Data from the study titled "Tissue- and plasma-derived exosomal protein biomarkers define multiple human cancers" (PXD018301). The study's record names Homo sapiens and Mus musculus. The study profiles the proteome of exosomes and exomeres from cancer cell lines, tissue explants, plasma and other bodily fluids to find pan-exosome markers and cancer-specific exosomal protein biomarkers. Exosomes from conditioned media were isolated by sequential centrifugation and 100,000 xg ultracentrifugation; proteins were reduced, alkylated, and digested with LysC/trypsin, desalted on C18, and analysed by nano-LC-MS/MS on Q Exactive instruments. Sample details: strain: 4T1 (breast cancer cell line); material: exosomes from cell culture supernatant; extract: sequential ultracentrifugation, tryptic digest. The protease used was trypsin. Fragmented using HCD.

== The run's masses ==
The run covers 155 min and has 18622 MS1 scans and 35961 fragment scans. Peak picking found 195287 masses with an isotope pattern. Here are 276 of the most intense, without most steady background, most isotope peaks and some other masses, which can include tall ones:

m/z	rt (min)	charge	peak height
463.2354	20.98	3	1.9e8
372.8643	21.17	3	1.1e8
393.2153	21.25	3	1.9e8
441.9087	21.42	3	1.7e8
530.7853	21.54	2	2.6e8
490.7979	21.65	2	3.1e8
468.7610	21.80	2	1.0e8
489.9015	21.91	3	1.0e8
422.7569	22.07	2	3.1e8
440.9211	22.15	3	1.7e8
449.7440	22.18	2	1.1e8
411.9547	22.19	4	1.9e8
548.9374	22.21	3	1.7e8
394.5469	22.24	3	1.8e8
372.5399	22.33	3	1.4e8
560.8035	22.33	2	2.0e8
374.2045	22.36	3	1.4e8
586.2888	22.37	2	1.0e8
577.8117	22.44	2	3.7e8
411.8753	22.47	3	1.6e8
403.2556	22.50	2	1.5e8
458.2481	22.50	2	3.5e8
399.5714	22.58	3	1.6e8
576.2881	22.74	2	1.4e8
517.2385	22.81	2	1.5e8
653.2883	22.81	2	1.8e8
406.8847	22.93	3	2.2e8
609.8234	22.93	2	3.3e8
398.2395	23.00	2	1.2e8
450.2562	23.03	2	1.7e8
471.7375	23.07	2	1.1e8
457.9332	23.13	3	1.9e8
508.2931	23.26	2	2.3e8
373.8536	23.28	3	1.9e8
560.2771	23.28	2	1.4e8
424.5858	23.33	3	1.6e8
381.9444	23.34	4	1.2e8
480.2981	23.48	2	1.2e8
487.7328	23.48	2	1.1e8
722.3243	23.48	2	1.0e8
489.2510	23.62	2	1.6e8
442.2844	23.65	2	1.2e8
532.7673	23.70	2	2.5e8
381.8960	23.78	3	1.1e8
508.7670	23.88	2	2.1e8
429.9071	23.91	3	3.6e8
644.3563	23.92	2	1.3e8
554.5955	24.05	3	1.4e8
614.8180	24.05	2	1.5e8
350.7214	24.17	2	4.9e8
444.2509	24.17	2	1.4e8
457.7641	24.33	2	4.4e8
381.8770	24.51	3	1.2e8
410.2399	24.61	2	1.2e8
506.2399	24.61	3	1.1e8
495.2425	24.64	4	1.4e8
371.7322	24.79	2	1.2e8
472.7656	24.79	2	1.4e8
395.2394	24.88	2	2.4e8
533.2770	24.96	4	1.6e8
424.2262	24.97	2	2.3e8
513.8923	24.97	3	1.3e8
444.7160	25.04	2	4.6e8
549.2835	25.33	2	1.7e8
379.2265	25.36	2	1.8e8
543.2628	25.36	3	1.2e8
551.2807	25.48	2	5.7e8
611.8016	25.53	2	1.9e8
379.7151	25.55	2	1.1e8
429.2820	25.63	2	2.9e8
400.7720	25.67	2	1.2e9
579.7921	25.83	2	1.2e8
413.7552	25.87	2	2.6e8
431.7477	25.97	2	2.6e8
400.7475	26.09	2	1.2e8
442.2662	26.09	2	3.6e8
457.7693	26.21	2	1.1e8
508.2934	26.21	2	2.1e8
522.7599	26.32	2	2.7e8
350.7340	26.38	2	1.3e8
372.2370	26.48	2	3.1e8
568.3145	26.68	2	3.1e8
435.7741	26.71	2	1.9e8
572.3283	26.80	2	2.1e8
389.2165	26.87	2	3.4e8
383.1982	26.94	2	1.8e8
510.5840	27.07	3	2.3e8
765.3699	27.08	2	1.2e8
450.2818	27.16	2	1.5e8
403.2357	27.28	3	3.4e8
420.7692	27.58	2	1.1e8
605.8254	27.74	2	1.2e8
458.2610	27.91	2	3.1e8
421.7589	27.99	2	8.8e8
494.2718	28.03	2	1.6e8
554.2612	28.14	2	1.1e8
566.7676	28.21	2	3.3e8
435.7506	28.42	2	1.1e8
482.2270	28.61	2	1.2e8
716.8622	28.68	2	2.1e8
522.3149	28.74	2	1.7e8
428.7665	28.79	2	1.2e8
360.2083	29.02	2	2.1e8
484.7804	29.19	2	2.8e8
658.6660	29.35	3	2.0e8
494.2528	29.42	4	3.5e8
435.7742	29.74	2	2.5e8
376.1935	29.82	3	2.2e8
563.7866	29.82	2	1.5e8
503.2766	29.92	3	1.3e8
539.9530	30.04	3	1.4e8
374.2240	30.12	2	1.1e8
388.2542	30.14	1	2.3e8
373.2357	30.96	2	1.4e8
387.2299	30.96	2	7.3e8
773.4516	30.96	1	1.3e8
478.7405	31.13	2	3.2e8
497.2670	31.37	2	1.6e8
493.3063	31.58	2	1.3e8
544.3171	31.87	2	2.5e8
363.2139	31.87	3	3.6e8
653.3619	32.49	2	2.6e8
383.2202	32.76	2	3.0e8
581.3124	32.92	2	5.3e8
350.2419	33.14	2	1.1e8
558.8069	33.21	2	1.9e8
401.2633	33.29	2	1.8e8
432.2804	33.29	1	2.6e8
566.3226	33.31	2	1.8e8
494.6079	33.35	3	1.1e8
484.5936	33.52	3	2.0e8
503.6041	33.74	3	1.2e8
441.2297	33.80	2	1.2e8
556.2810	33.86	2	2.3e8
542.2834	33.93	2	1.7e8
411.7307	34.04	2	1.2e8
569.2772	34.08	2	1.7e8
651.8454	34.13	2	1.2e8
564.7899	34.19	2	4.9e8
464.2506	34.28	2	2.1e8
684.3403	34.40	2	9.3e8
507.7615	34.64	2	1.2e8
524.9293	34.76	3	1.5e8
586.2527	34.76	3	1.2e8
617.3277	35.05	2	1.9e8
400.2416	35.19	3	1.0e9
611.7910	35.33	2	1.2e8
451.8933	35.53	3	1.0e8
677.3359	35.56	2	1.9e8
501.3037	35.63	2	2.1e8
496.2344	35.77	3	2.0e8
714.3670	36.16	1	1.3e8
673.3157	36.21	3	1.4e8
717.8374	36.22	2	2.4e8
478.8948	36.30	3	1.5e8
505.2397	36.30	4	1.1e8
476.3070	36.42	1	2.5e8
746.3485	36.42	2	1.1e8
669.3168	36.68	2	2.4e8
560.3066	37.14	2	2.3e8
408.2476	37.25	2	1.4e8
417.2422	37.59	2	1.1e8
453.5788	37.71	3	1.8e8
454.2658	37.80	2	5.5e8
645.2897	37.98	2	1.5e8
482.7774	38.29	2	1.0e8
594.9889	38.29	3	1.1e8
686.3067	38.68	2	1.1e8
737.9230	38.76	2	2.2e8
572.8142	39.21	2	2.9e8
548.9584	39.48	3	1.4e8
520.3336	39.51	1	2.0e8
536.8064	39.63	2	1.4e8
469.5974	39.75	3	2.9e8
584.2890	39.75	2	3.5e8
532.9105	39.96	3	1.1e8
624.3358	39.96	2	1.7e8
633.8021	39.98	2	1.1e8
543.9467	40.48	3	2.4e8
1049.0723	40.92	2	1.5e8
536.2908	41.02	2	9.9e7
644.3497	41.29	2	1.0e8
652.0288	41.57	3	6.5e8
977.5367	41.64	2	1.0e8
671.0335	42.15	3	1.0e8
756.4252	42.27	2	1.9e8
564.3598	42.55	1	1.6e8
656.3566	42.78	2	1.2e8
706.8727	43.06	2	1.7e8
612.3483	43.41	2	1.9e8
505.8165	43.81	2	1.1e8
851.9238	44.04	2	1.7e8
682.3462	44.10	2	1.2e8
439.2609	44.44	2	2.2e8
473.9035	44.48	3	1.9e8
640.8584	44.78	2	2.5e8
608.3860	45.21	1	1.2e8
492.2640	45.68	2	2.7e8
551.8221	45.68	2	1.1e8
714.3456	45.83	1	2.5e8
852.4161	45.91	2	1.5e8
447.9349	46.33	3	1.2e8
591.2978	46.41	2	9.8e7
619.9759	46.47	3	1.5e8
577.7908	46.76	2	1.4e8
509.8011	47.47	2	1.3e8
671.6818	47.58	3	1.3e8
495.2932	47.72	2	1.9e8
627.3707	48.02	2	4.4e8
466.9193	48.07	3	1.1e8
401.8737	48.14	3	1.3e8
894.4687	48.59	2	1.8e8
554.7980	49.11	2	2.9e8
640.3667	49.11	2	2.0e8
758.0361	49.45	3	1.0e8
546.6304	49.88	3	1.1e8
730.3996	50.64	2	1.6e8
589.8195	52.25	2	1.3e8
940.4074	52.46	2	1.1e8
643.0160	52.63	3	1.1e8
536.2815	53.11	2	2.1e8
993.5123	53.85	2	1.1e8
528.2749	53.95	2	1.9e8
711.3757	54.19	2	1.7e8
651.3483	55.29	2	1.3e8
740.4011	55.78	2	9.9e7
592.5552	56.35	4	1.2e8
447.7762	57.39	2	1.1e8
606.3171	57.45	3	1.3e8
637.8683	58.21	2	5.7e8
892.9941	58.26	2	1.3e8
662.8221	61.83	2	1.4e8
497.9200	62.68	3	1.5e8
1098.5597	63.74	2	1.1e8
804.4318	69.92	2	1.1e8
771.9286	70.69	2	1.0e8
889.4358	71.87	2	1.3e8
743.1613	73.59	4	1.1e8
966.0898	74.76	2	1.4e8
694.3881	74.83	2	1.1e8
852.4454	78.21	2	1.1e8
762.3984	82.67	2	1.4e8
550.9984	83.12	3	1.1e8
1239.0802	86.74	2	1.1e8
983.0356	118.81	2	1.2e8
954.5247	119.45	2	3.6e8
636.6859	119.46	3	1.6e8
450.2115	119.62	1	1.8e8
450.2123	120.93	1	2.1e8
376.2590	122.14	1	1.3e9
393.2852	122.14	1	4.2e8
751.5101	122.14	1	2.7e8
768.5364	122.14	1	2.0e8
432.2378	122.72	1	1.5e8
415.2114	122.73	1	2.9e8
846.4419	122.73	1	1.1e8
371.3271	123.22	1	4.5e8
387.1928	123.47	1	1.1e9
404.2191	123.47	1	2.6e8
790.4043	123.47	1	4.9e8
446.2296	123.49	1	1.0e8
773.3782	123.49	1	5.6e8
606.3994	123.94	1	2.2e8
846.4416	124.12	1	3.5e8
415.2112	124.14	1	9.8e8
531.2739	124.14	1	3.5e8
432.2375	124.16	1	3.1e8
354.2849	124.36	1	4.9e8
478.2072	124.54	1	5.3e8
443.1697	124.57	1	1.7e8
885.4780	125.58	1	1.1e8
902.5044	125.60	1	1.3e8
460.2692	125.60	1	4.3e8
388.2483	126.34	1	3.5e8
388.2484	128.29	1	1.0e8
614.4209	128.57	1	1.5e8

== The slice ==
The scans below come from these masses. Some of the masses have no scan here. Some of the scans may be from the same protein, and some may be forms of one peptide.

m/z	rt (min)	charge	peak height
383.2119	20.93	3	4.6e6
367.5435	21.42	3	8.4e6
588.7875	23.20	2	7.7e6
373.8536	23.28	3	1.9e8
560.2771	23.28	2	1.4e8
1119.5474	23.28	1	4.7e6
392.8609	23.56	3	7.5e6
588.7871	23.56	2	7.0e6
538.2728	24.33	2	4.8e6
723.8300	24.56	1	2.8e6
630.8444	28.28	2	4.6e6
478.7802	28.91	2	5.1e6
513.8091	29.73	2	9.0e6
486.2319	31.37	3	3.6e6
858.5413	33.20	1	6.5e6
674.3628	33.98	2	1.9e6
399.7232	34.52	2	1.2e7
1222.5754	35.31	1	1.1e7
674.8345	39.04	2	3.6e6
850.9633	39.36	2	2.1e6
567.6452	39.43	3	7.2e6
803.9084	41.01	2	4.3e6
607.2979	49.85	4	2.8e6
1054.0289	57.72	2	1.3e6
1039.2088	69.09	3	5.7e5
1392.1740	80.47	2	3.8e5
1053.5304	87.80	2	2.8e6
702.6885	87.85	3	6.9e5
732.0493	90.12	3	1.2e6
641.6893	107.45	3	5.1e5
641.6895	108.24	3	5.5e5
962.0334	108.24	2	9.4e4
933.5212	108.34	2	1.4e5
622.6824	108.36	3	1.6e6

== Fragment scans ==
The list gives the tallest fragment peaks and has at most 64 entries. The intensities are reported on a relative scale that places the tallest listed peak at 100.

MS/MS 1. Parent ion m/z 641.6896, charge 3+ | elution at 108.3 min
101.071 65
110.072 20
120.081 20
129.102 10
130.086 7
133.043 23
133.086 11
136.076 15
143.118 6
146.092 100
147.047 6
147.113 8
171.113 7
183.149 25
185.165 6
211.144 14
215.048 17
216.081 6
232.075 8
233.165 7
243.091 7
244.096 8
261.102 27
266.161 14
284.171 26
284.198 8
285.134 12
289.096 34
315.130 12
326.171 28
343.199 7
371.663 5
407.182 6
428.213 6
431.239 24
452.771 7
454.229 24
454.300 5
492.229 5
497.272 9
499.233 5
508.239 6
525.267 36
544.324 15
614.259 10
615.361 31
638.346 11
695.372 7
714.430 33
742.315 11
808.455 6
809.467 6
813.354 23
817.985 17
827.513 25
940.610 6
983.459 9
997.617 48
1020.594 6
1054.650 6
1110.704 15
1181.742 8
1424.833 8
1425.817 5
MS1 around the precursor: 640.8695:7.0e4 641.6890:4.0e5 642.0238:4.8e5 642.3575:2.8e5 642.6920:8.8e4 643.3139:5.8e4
Leading candidate: [+57.0215]-AC[+57.0215]PLDQAIGLLVAIFHK - fairly confident, 85%
Interpreted peaks: 101.07 is a1, 110.07 is imm. H, 120.08 is imm. F, 129.10 is y1-H2O, 130.09 is y1-NH3, 133.04 is imm. C(cam), 143.12 is IG-CO internal, 147.11 is y1, 171.11 is IG internal, 183.15 is PL-CO internal, 211.14 is PL internal, 261.10 is a2, 266.16 is y2-H2O, 284.17 is y2, 284.20 is IGL internal, 285.13 is FH internal, 289.10 is b2, 315.13 is DQA internal, 326.17 is PLD internal, 428.21 is LDQA internal, 431.24 is y3, 454.23 is PLDQ internal, 499.23 is b4, 525.27 is PLDQA internal, 544.32 is y4, 614.26 is b5, 615.36 is y5, 638.35 is PLDQAI internal, 714.43 is y6, 742.32 is b6, 809.47 is y15-NH3 2+, 813.35 is b7, 817.99 is y15 2+, 827.51 is y7, 983.46 is b9, 997.62 is y9, 1110.70 is y10, 1181.74 is y11, 1424.83 is y13

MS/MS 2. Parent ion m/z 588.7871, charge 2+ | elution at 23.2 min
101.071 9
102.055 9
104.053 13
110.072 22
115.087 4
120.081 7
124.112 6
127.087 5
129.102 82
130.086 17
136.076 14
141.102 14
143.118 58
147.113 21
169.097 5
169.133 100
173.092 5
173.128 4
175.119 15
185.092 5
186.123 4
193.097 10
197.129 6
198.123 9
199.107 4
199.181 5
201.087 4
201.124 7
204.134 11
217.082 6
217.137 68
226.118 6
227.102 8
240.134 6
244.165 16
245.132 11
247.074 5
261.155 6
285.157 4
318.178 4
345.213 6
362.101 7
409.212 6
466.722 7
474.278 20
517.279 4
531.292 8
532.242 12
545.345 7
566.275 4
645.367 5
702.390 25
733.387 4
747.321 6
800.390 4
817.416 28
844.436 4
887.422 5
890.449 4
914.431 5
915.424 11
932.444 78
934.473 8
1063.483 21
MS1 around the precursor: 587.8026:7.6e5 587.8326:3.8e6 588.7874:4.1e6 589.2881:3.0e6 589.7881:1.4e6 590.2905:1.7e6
Leading candidate: no peptide assigned

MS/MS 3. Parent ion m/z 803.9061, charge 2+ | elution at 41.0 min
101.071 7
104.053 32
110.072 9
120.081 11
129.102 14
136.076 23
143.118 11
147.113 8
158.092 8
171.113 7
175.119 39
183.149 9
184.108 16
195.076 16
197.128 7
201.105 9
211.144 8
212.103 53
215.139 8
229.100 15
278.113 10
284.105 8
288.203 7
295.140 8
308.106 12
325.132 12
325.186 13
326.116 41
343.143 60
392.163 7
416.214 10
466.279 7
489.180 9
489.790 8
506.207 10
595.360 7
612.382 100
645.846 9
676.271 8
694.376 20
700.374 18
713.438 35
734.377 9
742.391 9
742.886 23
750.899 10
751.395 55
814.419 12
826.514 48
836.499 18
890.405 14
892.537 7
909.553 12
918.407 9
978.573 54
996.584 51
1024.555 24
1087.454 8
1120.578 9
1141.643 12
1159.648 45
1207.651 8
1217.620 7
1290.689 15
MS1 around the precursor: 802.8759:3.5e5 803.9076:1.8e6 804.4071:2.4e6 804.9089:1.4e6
Leading candidate: not identified

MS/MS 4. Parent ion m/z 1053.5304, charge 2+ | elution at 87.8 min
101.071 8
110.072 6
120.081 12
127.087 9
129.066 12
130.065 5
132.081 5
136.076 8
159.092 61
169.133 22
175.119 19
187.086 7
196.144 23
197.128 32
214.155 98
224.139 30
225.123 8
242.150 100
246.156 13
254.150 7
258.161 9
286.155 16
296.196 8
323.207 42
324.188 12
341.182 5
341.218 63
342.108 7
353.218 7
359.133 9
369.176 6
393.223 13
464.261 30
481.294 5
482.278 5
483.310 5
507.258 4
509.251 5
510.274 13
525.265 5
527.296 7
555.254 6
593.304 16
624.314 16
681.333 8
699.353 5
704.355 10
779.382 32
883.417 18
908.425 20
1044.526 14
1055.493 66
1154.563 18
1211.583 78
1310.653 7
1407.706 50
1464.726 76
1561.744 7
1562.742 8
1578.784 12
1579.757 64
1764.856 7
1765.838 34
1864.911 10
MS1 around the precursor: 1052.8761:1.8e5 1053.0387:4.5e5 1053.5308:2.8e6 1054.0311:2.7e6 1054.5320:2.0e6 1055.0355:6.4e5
Leading candidate: QIVWN[+0.9840]GPVGVFEWEAFAR - confident, 99%
Interpreted peaks: 101.07 is a1, 120.08 is imm. F, 159.09 is imm. W, 169.13 is PV-CO internal, 175.12 is y1, 197.13 is PV internal, 214.16 is a2, 224.14 is b2-H2O, 225.12 is b2-NH3, 242.15 is b2, 246.16 is y2, 254.15 is GPV internal, 258.16 is VW-CO internal, 286.16 is VW internal, 323.21 is b3-H2O, 324.19 is b3-NH3, 341.22 is b3, 353.22 is PVGV internal, 359.13 is WN[+0.9840]G internal, 369.18 is N[+0.9840]GPV internal, 393.22 is y3, 464.26 is y4, 510.27 is b4-NH3, 527.30 is b4, 593.30 is y5, 624.31 is b5-H2O, 681.33 is b6-H2O, 704.36 is y12 2+, 779.38 is y6, 883.42 is y15 2+, 908.43 is y7, 1044.53 is parent-H2O 2+, 1055.49 is y8, 1154.56 is y9, 1211.58 is y10, 1310.65 is y11, 1407.71 is y12, 1464.73 is y13, 1561.74 is y14-H2O, 1562.74 is y14-H2O 13C, 1579.76 is y14, 1765.84 is y15, 1864.91 is y16

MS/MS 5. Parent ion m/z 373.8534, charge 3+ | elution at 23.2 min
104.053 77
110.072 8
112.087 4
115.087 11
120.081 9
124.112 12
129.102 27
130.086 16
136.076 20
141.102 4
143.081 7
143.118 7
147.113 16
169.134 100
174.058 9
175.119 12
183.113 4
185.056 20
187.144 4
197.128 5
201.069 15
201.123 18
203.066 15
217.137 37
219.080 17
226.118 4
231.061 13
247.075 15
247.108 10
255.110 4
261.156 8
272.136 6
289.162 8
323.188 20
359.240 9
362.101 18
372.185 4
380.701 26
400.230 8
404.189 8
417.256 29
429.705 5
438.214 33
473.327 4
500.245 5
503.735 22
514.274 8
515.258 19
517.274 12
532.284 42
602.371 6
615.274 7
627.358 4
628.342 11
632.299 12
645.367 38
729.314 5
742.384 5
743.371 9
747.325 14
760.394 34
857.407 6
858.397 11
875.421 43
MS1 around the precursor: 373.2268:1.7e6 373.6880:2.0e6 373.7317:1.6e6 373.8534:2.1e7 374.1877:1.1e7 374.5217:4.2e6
Leading candidate: LMDDLDRNK - confident, 99%
Interpreted peaks: 104.05 is imm. M, 112.09 is imm. R-NH3, 129.10 is y1-H2O, 130.09 is y1-NH3, 147.11 is y1, 203.07 is DD-CO internal, 217.14 is a2, 219.08 is MD-CO internal, 231.06 is DD internal, 247.08 is MD internal, 261.16 is y2, 272.14 is DR internal, 323.19 is y5 2+, 362.10 is MDD internal, 372.19 is y6-NH3 2+, 380.70 is y6 2+, 400.23 is y3-NH3, 417.26 is y3, 429.71 is y7-NH3 2+, 438.21 is y7 2+, 500.25 is DLDR internal, 503.74 is y8 2+, 514.27 is y4-H2O, 515.26 is y4-NH3, 532.28 is y4, 627.36 is y5-H2O, 628.34 is y5-NH3, 645.37 is y5, 742.38 is y6-H2O, 743.37 is y6-NH3, 760.39 is y6, 857.41 is y7-H2O, 858.40 is y7-NH3, 875.42 is y7

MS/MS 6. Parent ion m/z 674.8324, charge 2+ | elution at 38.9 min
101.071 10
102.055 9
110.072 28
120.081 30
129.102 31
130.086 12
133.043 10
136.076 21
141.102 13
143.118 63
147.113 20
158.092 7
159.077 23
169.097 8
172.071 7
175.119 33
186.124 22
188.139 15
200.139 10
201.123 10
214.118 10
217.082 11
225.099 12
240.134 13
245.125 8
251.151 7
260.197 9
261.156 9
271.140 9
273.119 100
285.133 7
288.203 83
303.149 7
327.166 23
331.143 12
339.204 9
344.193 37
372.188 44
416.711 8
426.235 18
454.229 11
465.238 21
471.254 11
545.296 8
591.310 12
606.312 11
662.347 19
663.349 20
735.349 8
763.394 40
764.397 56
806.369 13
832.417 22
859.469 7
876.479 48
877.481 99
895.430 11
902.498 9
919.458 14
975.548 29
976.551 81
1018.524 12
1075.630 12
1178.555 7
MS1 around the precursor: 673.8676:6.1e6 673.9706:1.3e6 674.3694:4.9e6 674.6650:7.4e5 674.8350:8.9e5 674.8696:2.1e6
Leading candidate: [+57.0215]-LC[+57.0215]VIAEC[+57.0215]GELK - tentative, 40%
Interpreted peaks: 102.06 is imm. E, 129.10 is y1-H2O, 130.09 is y1-NH3, 133.04 is imm. C(cam), 143.12 is a1, 147.11 is y1, 260.20 is y2, 303.15 is a2, 331.14 is b2, 806.37 is y7, 919.46 is y8, 1018.52 is y9, 1178.56 is y10

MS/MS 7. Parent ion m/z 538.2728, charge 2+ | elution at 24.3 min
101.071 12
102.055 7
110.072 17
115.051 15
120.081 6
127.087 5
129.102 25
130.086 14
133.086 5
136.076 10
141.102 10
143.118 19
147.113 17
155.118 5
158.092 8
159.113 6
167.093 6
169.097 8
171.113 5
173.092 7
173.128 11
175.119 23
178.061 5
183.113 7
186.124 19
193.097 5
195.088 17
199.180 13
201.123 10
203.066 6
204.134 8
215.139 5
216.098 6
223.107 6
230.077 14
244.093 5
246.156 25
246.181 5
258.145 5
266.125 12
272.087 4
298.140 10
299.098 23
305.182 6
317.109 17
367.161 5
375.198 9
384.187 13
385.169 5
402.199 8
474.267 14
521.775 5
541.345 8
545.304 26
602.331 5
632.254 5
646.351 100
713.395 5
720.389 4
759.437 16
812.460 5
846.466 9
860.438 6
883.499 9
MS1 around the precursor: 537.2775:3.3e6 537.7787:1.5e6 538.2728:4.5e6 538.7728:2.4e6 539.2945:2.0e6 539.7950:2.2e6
Leading candidate: GGDSITAVEAR - confident, 99%
Interpreted peaks: 102.06 is imm. E, 115.05 is b2, 143.12 is AV-CO internal, 158.09 is y1-NH3, 171.11 is AV internal, 173.09 is TA internal, 173.13 is SI-CO internal, 175.12 is y1, 183.11 is SI-H2O internal, 201.12 is SI internal, 203.07 is DS internal, 215.14 is IT internal, 230.08 is b3, 246.16 is y2, 299.10 is b4-H2O, 317.11 is b4, 375.20 is y3, 474.27 is y4, 545.30 is y5, 646.35 is y6, 759.44 is y7, 846.47 is y8

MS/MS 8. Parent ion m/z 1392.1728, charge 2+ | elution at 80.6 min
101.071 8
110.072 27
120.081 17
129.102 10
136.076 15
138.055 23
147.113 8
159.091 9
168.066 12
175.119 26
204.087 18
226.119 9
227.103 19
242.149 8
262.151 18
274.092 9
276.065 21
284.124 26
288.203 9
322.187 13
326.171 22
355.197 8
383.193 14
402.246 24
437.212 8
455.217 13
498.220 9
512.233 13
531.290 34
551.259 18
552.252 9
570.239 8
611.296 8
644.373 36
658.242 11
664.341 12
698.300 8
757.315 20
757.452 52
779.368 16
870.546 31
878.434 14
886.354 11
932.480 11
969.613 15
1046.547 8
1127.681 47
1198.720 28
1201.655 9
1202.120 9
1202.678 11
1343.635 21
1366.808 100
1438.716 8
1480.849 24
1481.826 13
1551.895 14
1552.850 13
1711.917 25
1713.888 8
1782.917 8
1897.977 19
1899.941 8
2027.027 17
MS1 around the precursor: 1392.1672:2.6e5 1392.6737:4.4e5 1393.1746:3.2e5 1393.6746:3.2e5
Leading candidate: DC[+57.0215]VGPEVEN[+0.9840]AC[+57.0215]ANPAAGTVILLENLR - fairly confident, 95%
Interpreted peaks: 175.12 is y1, 227.10 is PE internal, 276.07 is b2, 284.12 is GPE internal, 288.20 is y2, 326.17 is PEV internal, 383.19 is VGPE internal, 402.25 is y3, 455.22 is PEVE internal, 531.29 is y4, 570.24 is PEVEN[+0.9840] internal, 644.37 is y5, 658.24 is b6, 757.32 is b7, 757.45 is y6, 870.55 is y7, 886.35 is b8, 969.61 is y8, 1127.68 is y10, 1198.72 is y11, 1366.81 is y13, 1480.85 is y14, 1551.90 is y15, 1711.92 is y16, 1897.98 is y18, 2027.03 is y19

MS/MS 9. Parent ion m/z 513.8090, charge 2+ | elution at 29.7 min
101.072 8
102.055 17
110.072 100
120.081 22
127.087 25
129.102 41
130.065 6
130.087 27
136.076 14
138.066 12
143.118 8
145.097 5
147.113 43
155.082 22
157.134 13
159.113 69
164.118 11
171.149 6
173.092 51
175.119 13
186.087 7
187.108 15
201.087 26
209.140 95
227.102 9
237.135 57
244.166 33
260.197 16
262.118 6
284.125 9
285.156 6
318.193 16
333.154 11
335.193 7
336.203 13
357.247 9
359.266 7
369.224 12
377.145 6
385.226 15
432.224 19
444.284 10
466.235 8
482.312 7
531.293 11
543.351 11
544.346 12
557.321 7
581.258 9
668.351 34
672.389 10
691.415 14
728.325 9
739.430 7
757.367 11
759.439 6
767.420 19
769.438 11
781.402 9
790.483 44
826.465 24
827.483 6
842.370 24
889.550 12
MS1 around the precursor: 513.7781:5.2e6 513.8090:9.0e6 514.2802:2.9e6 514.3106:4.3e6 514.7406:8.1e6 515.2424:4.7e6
Leading candidate: HVVFGQVIK - confident, 99%
Interpreted peaks: 101.07 is imm. Q, 110.07 is imm. H, 120.08 is imm. F, 129.10 is y1-H2O, 130.09 is y1-NH3, 147.11 is y1, 186.09 is GQ internal, 209.14 is a2, 237.14 is b2, 244.17 is y4 2+, 260.20 is y2, 285.16 is GQV internal, 318.19 is b3-H2O, 333.15 is FGQ internal, 336.20 is b3, 359.27 is y3, 432.22 is VFGQ internal, 544.35 is y5, 668.35 is b6, 691.42 is y6, 739.43 is a7, 767.42 is b7, 790.48 is y7, 889.55 is y8
Looks chimeric with: SVNFDMTSK, 2+, precursor 514.74. Ions: 187.11 is b2, 335.19 is y3, 466.24 is y4, 581.26 is y5, 728.33 is y6, 842.37 is y7

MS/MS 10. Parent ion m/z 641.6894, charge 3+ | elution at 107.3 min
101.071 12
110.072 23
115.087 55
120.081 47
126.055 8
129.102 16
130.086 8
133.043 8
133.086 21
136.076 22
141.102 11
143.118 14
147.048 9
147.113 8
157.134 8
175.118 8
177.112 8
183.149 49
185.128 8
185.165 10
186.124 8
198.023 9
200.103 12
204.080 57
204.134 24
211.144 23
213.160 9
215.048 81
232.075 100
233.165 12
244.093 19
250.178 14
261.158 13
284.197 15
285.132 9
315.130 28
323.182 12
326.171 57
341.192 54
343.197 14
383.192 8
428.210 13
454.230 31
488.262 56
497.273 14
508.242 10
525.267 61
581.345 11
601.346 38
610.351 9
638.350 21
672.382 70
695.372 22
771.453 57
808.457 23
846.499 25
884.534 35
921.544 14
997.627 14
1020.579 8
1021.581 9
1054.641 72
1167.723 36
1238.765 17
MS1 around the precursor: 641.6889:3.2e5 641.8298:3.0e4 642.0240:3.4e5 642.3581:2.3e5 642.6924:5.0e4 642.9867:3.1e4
Leading candidate: AC[+57.0215]PLDQAIGLLVAIFH[+57.0215]K - leaning, 75%
Interpreted peaks: 101.07 is imm. Q, 110.07 is imm. H, 120.08 is imm. F, 129.10 is y1-H2O, 130.09 is y1-NH3, 133.04 is imm. C(cam), 147.11 is y1, 157.13 is AI-CO internal, 183.15 is PL-CO internal, 185.13 is AI internal, 185.17 is LV-CO internal, 200.10 is QA internal, 204.08 is a2, 211.14 is PL internal, 213.16 is LV internal, 232.08 is b2, 233.17 is IF-CO internal, 244.09 is DQ internal, 261.16 is IF internal, 284.20 is IGL internal, 315.13 is DQA internal, 323.18 is y2-H2O, 326.17 is PLD internal, 341.19 is y2, 454.23 is PLDQ internal, 488.26 is y3, 525.27 is PLDQA internal, 601.35 is y4, 638.35 is PLDQAI internal, 672.38 is y5, 771.45 is y6, 846.50 is y15 2+, 884.53 is y7, 997.63 is y8, 1054.64 is y9, 1167.72 is y10, 1238.77 is y11

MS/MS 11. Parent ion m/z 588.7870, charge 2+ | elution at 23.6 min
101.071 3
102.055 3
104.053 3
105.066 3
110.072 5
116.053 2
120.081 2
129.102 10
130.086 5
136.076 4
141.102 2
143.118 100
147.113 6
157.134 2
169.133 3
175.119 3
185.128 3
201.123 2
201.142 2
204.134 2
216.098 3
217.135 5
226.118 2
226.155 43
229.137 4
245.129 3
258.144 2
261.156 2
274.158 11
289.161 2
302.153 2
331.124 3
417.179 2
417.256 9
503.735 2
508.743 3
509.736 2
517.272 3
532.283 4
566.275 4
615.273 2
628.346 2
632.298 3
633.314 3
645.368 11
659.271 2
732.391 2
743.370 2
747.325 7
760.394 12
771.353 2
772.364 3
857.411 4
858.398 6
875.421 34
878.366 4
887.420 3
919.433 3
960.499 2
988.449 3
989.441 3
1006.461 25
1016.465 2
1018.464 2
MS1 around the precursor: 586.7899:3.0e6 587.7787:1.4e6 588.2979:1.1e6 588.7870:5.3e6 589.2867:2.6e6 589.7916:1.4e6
Compared with scan 5, this peptide measures about 57.02 Da heavier. Shared peaks include scan 5's y1, y2, y3, y4, y5, y6, y7 and y8 2+.
Leading candidate: [+57.0215]-LMDDLDRNK - fairly confident, 85%
Interpreted peaks: 104.05 is imm. M, 129.10 is y1-H2O, 130.09 is y1-NH3, 143.12 is a1, 147.11 is y1, 261.16 is y2, 274.16 is a2, 302.15 is b2, 417.18 is b3, 417.26 is y3, 503.74 is y8 2+, 532.28 is y4, 628.35 is y5-NH3, 645.37 is y5, 743.37 is y6-NH3, 760.39 is y6, 857.41 is y7-H2O, 858.40 is y7-NH3, 875.42 is y7, 988.45 is y8-H2O, 989.44 is y8-NH3, 1006.46 is y8

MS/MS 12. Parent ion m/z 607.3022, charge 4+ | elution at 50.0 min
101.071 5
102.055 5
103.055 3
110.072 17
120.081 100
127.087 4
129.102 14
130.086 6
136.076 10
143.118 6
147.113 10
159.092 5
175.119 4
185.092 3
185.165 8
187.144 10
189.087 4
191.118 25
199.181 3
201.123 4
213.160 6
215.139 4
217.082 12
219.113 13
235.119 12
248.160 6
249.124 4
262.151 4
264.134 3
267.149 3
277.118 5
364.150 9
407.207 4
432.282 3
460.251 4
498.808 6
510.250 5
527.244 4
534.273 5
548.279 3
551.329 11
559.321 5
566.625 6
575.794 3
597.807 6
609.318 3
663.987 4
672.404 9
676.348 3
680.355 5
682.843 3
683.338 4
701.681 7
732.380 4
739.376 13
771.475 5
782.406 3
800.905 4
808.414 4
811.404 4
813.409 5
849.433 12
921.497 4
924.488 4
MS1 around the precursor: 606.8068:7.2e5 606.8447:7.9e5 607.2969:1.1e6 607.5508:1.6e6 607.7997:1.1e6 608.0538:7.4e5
Leading candidate: FASEFFPHVVDVTHHEDALTK - confident, 99%
Interpreted peaks: 102.06 is imm. E, 110.07 is imm. H, 120.08 is imm. F, 129.10 is y1-H2O, 130.09 is y1-NH3, 147.11 is y1, 187.14 is LT-CO internal, 189.09 is SE-CO internal, 191.12 is a2, 201.12 is VT internal, 215.14 is LT internal, 217.08 is SE internal, 219.11 is b2, 235.12 is PH internal, 248.16 is y2, 249.12 is EF-CO internal, 277.12 is EF internal, 364.15 is SEF internal, 407.21 is y7 2+, 432.28 is y4, 534.27 is y14 3+, 548.28 is PHVVD internal, 566.63 is y15 3+, 575.79 is y10 2+, 676.35 is y6, 682.84 is y12 2+, 683.34 is y12 2+ 13C, 732.38 is y13 2+, 800.91 is y14 2+, 813.41 is y7, 849.43 is y15 2+

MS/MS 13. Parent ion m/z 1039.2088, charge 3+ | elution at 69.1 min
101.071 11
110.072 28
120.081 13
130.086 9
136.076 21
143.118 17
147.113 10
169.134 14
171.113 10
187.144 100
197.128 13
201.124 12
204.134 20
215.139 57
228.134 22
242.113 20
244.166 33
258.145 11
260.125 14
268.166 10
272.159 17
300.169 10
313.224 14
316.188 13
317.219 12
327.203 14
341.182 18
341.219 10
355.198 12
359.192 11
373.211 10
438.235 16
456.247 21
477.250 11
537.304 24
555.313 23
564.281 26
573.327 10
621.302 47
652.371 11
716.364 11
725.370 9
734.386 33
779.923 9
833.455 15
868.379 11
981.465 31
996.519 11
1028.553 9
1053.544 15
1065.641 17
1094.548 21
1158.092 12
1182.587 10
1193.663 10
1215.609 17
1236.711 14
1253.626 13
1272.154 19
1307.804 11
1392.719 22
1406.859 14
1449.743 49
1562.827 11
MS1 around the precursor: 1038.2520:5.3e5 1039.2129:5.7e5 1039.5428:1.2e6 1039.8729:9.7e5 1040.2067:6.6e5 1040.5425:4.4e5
Leading candidate: no reliable match

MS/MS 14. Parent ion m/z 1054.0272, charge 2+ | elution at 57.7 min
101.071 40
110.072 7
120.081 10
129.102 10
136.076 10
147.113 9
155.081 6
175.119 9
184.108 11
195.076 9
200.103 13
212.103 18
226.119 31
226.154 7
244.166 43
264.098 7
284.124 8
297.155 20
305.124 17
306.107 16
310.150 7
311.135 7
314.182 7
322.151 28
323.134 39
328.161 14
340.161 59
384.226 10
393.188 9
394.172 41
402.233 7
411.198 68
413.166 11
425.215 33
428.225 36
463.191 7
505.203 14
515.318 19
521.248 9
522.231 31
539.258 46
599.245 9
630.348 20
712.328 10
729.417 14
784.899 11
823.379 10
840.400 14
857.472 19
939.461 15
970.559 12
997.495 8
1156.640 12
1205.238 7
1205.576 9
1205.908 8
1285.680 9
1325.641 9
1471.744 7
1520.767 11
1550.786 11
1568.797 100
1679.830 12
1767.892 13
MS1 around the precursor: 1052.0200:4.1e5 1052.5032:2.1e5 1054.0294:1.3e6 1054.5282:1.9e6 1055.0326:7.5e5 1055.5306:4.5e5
Leading candidate: NPQAQPGEEWLQVDLGTPK - confident, 99%
Interpreted peaks: 101.07 is imm. Q, 129.10 is y1-H2O, 147.11 is y1, 155.08 is PG internal, 184.11 is a2, 195.08 is b2-NH3, 200.10 is QA internal, 212.10 is b2, 226.12 is PQ internal, 226.15 is y2-H2O, 244.17 is y2, 284.12 is PGE internal, 297.16 is PQA internal, 322.15 is b3-H2O, 323.13 is b3-NH3, 328.16 is QAQ internal, 340.16 is b3, 384.23 is y4-H2O, 393.19 is b4-H2O, 394.17 is b4-NH3, 402.23 is y4, 411.20 is b4, 413.17 is PGEE internal, 425.22 is PQAQ internal, 515.32 is y5, 521.25 is b5-H2O, 522.23 is b5-NH3, 539.26 is b5, 599.25 is PGEEW internal, 630.35 is y6, 712.33 is PGEEWL internal, 729.42 is y7, 784.90 is y14 2+, 857.47 is y8, 970.56 is y9, 1156.64 is y10, 1285.68 is y11, 1471.74 is y13, 1550.79 is y14-H2O, 1568.80 is y14, 1679.83 is y15-NH3, 1767.89 is y16

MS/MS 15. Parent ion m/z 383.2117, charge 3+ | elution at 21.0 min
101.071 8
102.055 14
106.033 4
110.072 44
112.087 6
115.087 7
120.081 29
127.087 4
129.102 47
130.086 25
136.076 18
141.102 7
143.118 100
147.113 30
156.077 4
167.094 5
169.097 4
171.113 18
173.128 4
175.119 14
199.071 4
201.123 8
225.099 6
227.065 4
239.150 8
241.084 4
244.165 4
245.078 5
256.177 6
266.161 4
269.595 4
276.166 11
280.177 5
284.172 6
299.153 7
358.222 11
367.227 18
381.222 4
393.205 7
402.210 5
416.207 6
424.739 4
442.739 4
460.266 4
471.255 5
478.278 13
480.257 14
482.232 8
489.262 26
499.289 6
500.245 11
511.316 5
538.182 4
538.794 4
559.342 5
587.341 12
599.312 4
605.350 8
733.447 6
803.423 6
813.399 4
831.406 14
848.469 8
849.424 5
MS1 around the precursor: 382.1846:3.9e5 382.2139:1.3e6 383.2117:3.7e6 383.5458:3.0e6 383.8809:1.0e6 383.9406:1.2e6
Leading candidate: AVEDVRPPHK - confident, 99%
Interpreted peaks: 102.06 is imm. E, 110.07 is imm. H, 112.09 is imm. R-NH3, 129.10 is y1-H2O, 130.09 is y1-NH3, 143.12 is a2, 147.11 is y1, 171.11 is b2, 227.07 is ED-H2O internal, 245.08 is ED internal, 256.18 is VR internal, 266.16 is y2-H2O, 284.17 is y2, 367.23 is y6 2+, 381.22 is y3, 424.74 is y7 2+, 460.27 is y4-H2O, 478.28 is y4, 480.26 is y8-H2O 2+, 489.26 is y8 2+, 500.25 is EDVR internal, 538.79 is y9 2+, 733.45 is y6, 848.47 is y7

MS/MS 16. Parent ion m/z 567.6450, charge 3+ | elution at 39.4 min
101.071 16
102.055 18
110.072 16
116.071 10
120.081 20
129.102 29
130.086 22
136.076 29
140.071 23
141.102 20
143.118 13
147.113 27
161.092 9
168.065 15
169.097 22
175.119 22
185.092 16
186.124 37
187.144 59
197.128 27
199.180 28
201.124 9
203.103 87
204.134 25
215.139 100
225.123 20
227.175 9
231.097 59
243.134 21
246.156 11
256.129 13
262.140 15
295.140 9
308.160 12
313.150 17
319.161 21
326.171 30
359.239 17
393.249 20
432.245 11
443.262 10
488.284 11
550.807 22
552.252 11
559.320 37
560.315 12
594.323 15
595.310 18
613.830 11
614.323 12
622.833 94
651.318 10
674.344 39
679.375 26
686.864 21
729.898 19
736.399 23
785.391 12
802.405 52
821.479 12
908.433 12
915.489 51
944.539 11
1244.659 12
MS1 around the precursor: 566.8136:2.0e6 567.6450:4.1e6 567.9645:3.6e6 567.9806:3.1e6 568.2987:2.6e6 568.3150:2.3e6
Leading candidate: ELTIGSK[+57.0215]LQDAEIAR - fairly confident, 90%
Interpreted peaks: 101.07 is imm. Q, 102.06 is a1, 175.12 is y1, 215.14 is a2, 225.12 is b2-H2O, 243.13 is b2, 246.16 is y2, 326.17 is b3-H2O, 359.24 is y3, 443.26 is IGSK[+57.0215] internal, 488.28 is y4, 550.81 is y9 2+, 559.32 is y5, 594.32 is y10 2+, 613.83 is y11-H2O 2+, 614.32 is y11-NH3 2+, 622.83 is y11 2+, 674.34 is y6, 679.38 is y12 2+, 729.90 is y13 2+, 802.41 is y7, 915.49 is y8, 1244.66 is y11

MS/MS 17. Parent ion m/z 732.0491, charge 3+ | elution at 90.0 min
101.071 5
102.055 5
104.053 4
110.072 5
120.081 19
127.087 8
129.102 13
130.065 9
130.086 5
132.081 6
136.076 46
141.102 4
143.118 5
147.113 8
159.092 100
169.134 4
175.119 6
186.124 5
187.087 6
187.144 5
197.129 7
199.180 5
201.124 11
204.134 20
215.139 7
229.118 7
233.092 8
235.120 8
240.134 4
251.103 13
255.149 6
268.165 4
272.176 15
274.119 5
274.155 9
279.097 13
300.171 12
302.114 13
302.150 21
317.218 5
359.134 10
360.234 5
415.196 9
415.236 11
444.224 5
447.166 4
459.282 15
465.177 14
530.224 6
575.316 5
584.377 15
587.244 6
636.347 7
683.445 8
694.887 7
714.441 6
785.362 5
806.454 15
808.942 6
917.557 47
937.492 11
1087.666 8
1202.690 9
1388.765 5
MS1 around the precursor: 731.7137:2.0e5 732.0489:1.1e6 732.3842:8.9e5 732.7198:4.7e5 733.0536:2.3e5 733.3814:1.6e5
Leading candidate: YDWLDIWDGIPHVGPLIGK - confident, 99%
Interpreted peaks: 110.07 is imm. H, 129.10 is y1-H2O, 130.09 is y1-NH3, 136.08 is imm. Y, 147.11 is y1, 159.09 is imm. W, 186.12 is y2-H2O, 201.12 is LD-CO internal, 204.13 is y2, 229.12 is LD internal, 235.12 is PH internal, 251.10 is a2, 268.17 is GIP internal, 272.18 is WL-CO internal, 274.12 is DW-CO internal, 279.10 is b2, 300.17 is WL internal, 302.11 is DW internal, 317.22 is y3, 359.13 is WDG internal, 415.20 is DWL internal, 447.17 is b3-H2O, 459.28 is y9 2+, 465.18 is b3, 530.22 is DWLD internal, 584.38 is y6, 683.45 is y7, 694.89 is y13 2+, 808.94 is y15 2+, 917.56 is y9, 1087.67 is y11, 1202.69 is y12, 1388.77 is y13

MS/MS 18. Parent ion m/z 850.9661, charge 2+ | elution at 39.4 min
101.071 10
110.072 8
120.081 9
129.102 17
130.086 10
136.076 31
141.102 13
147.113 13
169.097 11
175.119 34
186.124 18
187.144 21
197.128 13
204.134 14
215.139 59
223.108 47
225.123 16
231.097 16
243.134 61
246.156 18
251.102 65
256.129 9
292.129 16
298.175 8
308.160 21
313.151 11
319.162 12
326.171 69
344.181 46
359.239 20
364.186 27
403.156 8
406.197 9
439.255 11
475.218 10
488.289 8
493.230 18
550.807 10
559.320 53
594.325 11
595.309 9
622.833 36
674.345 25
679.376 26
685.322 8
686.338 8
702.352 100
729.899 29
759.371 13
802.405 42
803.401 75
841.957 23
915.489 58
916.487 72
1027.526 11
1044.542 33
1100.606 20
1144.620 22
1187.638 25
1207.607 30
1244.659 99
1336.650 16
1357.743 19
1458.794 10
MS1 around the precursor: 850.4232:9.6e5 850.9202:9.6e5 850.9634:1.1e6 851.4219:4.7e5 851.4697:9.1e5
The same neutral mass as scan 16, at another charge and at about the same time. The peaks in common include that scan's y7, y8, y9 2+, y10 2+, y11, y11 2+, y12 2+ and y13 2+.
Leading candidate: ELTIGSK[+57.0215]LQDAEIAR - fairly confident, 90%
Interpreted peaks: 101.07 is imm. Q, 175.12 is y1, 215.14 is a2, 225.12 is b2-H2O, 243.13 is b2, 246.16 is y2, 326.17 is b3-H2O, 344.18 is b3, 359.24 is y3, 439.26 is b4-H2O, 550.81 is y9 2+, 559.32 is y5, 594.33 is y10 2+, 622.83 is y11 2+, 674.35 is y6, 679.38 is y12 2+, 729.90 is y13 2+, 802.41 is y7, 841.96 is parent-H2O 2+, 915.49 is y8, 1100.61 is y9, 1187.64 is y10, 1244.66 is y11, 1357.74 is y12, 1458.79 is y13

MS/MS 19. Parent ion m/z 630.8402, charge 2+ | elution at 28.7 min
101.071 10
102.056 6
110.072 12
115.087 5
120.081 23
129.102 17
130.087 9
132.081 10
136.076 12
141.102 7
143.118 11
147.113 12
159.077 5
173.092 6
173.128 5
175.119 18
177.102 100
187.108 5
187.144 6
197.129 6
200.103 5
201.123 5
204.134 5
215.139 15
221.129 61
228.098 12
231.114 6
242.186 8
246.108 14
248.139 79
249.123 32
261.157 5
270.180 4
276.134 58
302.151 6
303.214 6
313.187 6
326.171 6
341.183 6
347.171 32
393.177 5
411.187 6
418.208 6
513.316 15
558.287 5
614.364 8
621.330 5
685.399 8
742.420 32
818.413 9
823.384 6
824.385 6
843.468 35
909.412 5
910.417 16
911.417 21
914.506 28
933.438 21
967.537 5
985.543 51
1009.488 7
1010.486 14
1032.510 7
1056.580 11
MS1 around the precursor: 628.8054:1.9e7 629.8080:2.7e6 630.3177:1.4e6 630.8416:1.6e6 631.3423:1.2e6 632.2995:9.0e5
Leading candidate: unknown

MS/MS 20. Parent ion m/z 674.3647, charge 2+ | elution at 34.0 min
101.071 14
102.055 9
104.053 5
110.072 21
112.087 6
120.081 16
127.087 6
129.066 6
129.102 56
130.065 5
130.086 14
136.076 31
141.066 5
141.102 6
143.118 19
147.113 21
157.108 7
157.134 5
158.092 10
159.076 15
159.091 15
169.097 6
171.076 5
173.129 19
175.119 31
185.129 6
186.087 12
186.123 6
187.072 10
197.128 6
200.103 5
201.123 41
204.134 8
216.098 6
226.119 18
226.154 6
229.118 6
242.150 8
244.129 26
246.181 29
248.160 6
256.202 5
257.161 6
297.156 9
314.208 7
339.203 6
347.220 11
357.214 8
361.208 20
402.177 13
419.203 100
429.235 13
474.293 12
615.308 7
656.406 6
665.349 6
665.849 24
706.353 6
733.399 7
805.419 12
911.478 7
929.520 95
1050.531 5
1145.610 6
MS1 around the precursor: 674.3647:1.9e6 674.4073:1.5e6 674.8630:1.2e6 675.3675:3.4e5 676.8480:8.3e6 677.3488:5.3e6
Leading candidate: RFDPVPAQYVR - fairly confident, 90%
Interpreted peaks: 101.07 is imm. Q, 112.09 is imm. R-NH3, 120.08 is imm. F, 136.08 is imm. Y, 157.11 is y1-H2O, 158.09 is y1-NH3, 175.12 is y1, 257.16 is y2-NH3, 297.16 is PAQ internal, 402.18 is b3-NH3, 419.20 is b3, 665.85 is parent-NH3 2+, 733.40 is y6, 911.48 is b8, 929.52 is y8

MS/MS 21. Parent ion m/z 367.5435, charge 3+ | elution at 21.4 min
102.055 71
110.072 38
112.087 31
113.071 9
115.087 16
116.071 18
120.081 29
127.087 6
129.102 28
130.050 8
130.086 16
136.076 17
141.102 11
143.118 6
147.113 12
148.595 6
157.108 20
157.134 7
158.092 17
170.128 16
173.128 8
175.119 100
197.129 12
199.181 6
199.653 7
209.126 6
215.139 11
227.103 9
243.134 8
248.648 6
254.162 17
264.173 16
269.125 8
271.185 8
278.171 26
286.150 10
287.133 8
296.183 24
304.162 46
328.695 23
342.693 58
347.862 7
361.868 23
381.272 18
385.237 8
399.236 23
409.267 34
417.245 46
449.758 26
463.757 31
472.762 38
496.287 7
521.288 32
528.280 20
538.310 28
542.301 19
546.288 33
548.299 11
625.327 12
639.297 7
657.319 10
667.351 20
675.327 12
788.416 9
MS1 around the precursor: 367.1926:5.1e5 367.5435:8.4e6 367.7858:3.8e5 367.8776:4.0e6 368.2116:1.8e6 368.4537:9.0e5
Leading candidate: RRLEELER - confident, 98%
Interpreted peaks: 102.06 is imm. E, 112.09 is imm. R-NH3, 148.60 is b2-NH3 2+, 157.11 is b2 2+, 158.09 is y1-NH3, 175.12 is y1, 209.13 is y3 2+, 215.14 is LE-CO internal, 243.13 is LE internal, 278.17 is b4 2+, 286.15 is y2-H2O, 287.13 is y2-NH3, 296.18 is b2-NH3, 304.16 is y2, 342.69 is b5 2+, 361.87 is parent-NH3 3+, 399.24 is b6 2+, 409.27 is b3-NH3, 417.25 is y3, 463.76 is b7 2+, 472.76 is y7 2+, 528.28 is y4-H2O, 538.31 is b4-NH3, 546.29 is y4, 657.32 is y5-H2O, 667.35 is b5-NH3, 675.33 is y5, 788.42 is y6

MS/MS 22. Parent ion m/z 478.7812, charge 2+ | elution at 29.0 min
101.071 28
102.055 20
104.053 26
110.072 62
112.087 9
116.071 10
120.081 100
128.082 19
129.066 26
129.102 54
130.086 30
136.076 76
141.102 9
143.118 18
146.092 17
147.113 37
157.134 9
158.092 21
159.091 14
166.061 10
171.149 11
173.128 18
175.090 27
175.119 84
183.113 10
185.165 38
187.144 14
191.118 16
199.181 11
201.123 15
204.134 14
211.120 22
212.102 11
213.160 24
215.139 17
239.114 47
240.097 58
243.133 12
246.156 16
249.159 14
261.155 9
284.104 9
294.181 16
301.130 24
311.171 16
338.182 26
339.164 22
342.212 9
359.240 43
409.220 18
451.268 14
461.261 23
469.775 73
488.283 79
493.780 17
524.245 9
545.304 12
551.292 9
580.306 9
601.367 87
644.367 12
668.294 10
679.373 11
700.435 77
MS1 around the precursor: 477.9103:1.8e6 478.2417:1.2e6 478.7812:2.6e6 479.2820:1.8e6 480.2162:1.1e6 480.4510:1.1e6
Leading candidate: QQVIELAR - confident, 99%
Interpreted peaks: 101.07 is a1, 102.06 is imm. E, 112.09 is imm. R-NH3, 158.09 is y1-NH3, 175.12 is y1, 185.17 is VI-CO internal, 213.16 is VI internal, 215.14 is IE-CO internal, 239.11 is b2-H2O, 240.10 is b2-NH3, 243.13 is IE internal, 246.16 is y2, 338.18 is b3-H2O, 339.16 is b3-NH3, 342.21 is y3-NH3, 359.24 is y3, 451.27 is b4-H2O, 469.78 is parent-H2O 2+, 488.28 is y4, 580.31 is b5-H2O, 601.37 is y5, 700.44 is y6

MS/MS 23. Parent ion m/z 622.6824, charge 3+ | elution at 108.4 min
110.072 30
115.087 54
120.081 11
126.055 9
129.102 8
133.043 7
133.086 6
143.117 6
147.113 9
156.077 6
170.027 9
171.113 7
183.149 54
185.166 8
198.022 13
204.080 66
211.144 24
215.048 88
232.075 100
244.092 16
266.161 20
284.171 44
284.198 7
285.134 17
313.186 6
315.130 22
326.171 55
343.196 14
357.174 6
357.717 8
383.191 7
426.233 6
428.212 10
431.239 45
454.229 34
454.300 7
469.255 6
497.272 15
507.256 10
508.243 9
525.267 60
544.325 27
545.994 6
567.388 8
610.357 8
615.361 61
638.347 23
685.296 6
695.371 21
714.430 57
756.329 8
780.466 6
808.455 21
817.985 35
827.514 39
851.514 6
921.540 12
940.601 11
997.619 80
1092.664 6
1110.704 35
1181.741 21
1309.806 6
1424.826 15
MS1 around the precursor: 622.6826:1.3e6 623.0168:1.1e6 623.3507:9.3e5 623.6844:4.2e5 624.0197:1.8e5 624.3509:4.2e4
Relative to scan 1, this peptide measures about 57.02 Da lighter. Recurring here: that scan's y5, y6, y7, y9, y10, y11, y13 and y15 2+. Moved by the same mass: scan 1's b2 to 232.08, b6 to 685.30, b7 to 756.33.
Leading candidate: AC[+57.0215]PLDQAIGLLVAIFHK - confident, 99%
Interpreted peaks: 110.07 is imm. H, 120.08 is imm. F, 129.10 is y1-H2O, 133.04 is imm. C(cam), 143.12 is IG-CO internal, 147.11 is y1, 171.11 is IG internal, 183.15 is PL-CO internal, 204.08 is a2, 211.14 is PL internal, 232.08 is b2, 244.09 is DQ internal, 266.16 is y2-H2O, 284.17 is y2, 284.20 is IGL internal, 285.13 is FH internal, 313.19 is QAI internal, 315.13 is DQA internal, 326.17 is PLD internal, 357.17 is LDQ internal, 357.72 is y6 2+, 428.21 is LDQA internal, 431.24 is y3, 454.23 is PLDQ internal, 469.26 is AIFH internal, 525.27 is PLDQA internal, 544.33 is y4, 615.36 is y5, 638.35 is PLDQAI internal, 685.30 is b6, 714.43 is y6, 756.33 is b7, 817.99 is y15 2+, 827.51 is y7, 940.60 is y8, 997.62 is y9, 1110.70 is y10, 1181.74 is y11, 1309.81 is y12, 1424.83 is y13

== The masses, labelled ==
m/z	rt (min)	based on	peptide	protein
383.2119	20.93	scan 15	AVEDVRPPHK	Map4k4
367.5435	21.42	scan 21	RRLEELER	Map4k4
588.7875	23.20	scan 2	unassigned	-
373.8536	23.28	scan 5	LMDDLDRNK	S100a6
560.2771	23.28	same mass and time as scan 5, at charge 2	LMDDLDRNK	S100a6
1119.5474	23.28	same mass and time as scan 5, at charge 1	LMDDLDRNK	S100a6
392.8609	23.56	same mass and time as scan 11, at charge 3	[+57.0215]-LMDDLDRNK	S100a6
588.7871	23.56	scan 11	[+57.0215]-LMDDLDRNK	S100a6
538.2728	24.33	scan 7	GGDSITAVEAR	Nrp2
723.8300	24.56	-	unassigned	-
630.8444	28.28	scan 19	unassigned	-
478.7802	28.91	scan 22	QQVIELAR	Steap2
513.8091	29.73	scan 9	HVVFGQVIK	Ppid
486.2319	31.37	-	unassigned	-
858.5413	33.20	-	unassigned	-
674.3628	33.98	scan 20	RFDPVPAQYVR	Nrp2
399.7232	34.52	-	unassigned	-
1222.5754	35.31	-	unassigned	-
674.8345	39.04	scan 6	[+57.0215]-LC[+57.0215]VIAEC[+57.0215]GELK (only a guess)	Ppid, if the peptide is right
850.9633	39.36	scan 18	ELTIGSK[+57.0215]LQDAEIAR	S100a6
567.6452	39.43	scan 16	ELTIGSK[+57.0215]LQDAEIAR	S100a6
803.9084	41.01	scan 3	unassigned	-
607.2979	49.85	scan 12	FASEFFPHVVDVTHHEDALTK	Steap2
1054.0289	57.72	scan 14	NPQAQPGEEWLQVDLGTPK	Nrp2
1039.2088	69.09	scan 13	unassigned	-
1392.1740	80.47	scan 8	DC[+57.0215]VGPEVEN[+0.9840]AC[+57.0215]ANPAAGTVILLENLR	Pgk1
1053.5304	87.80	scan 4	QIVWN[+0.9840]GPVGVFEWEAFAR	Pgk1
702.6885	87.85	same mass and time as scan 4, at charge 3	QIVWN[+0.9840]GPVGVFEWEAFAR	Pgk1
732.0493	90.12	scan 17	YDWLDIWDGIPHVGPLIGK	Nrp2
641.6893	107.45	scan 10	AC[+57.0215]PLDQAIGLLVAIFH[+57.0215]K (uncertain)	S100a6, if the peptide is right
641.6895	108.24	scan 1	[+57.0215]-AC[+57.0215]PLDQAIGLLVAIFHK	S100a6
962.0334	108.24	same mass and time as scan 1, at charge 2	[+57.0215]-AC[+57.0215]PLDQAIGLLVAIFHK	S100a6
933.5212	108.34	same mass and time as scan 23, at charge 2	AC[+57.0215]PLDQAIGLLVAIFHK	S100a6
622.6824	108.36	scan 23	AC[+57.0215]PLDQAIGLLVAIFHK	S100a6

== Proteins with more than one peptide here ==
- Scans 1, 5, 11, 16, 18 and 23: 3 peptides of Protein S100-A6 (S100a6, P14069). These scans cover residues 2-18 and 41-64 of its 89 residues. Scan 10 may belong here too.
- Scans 4 and 8: 2 peptides of Phosphoglycerate kinase 1 (Pgk1, P09411). These scans cover residues 98-123 and 333-350 of its 417 residues.
- Scans 7, 14, 17 and 20: 4 peptides of Neuropilin-2 (Nrp2, O35375). These scans cover residues 210-228, 478-496, 508-518 and 562-572 of its 931 residues.
- Scans 12 and 22: 2 peptides of Metalloreductase STEAP2 (Steap2, Q8BWB6). These scans cover residues 64-84 and 175-182 of its 489 residues.
- Scans 15 and 21: 2 peptides of Mitogen-activated protein kinase kinase kinase kinase 4 (Map4k4, P97820). These scans cover residues 435-442 and 745-754 of its 1233 residues.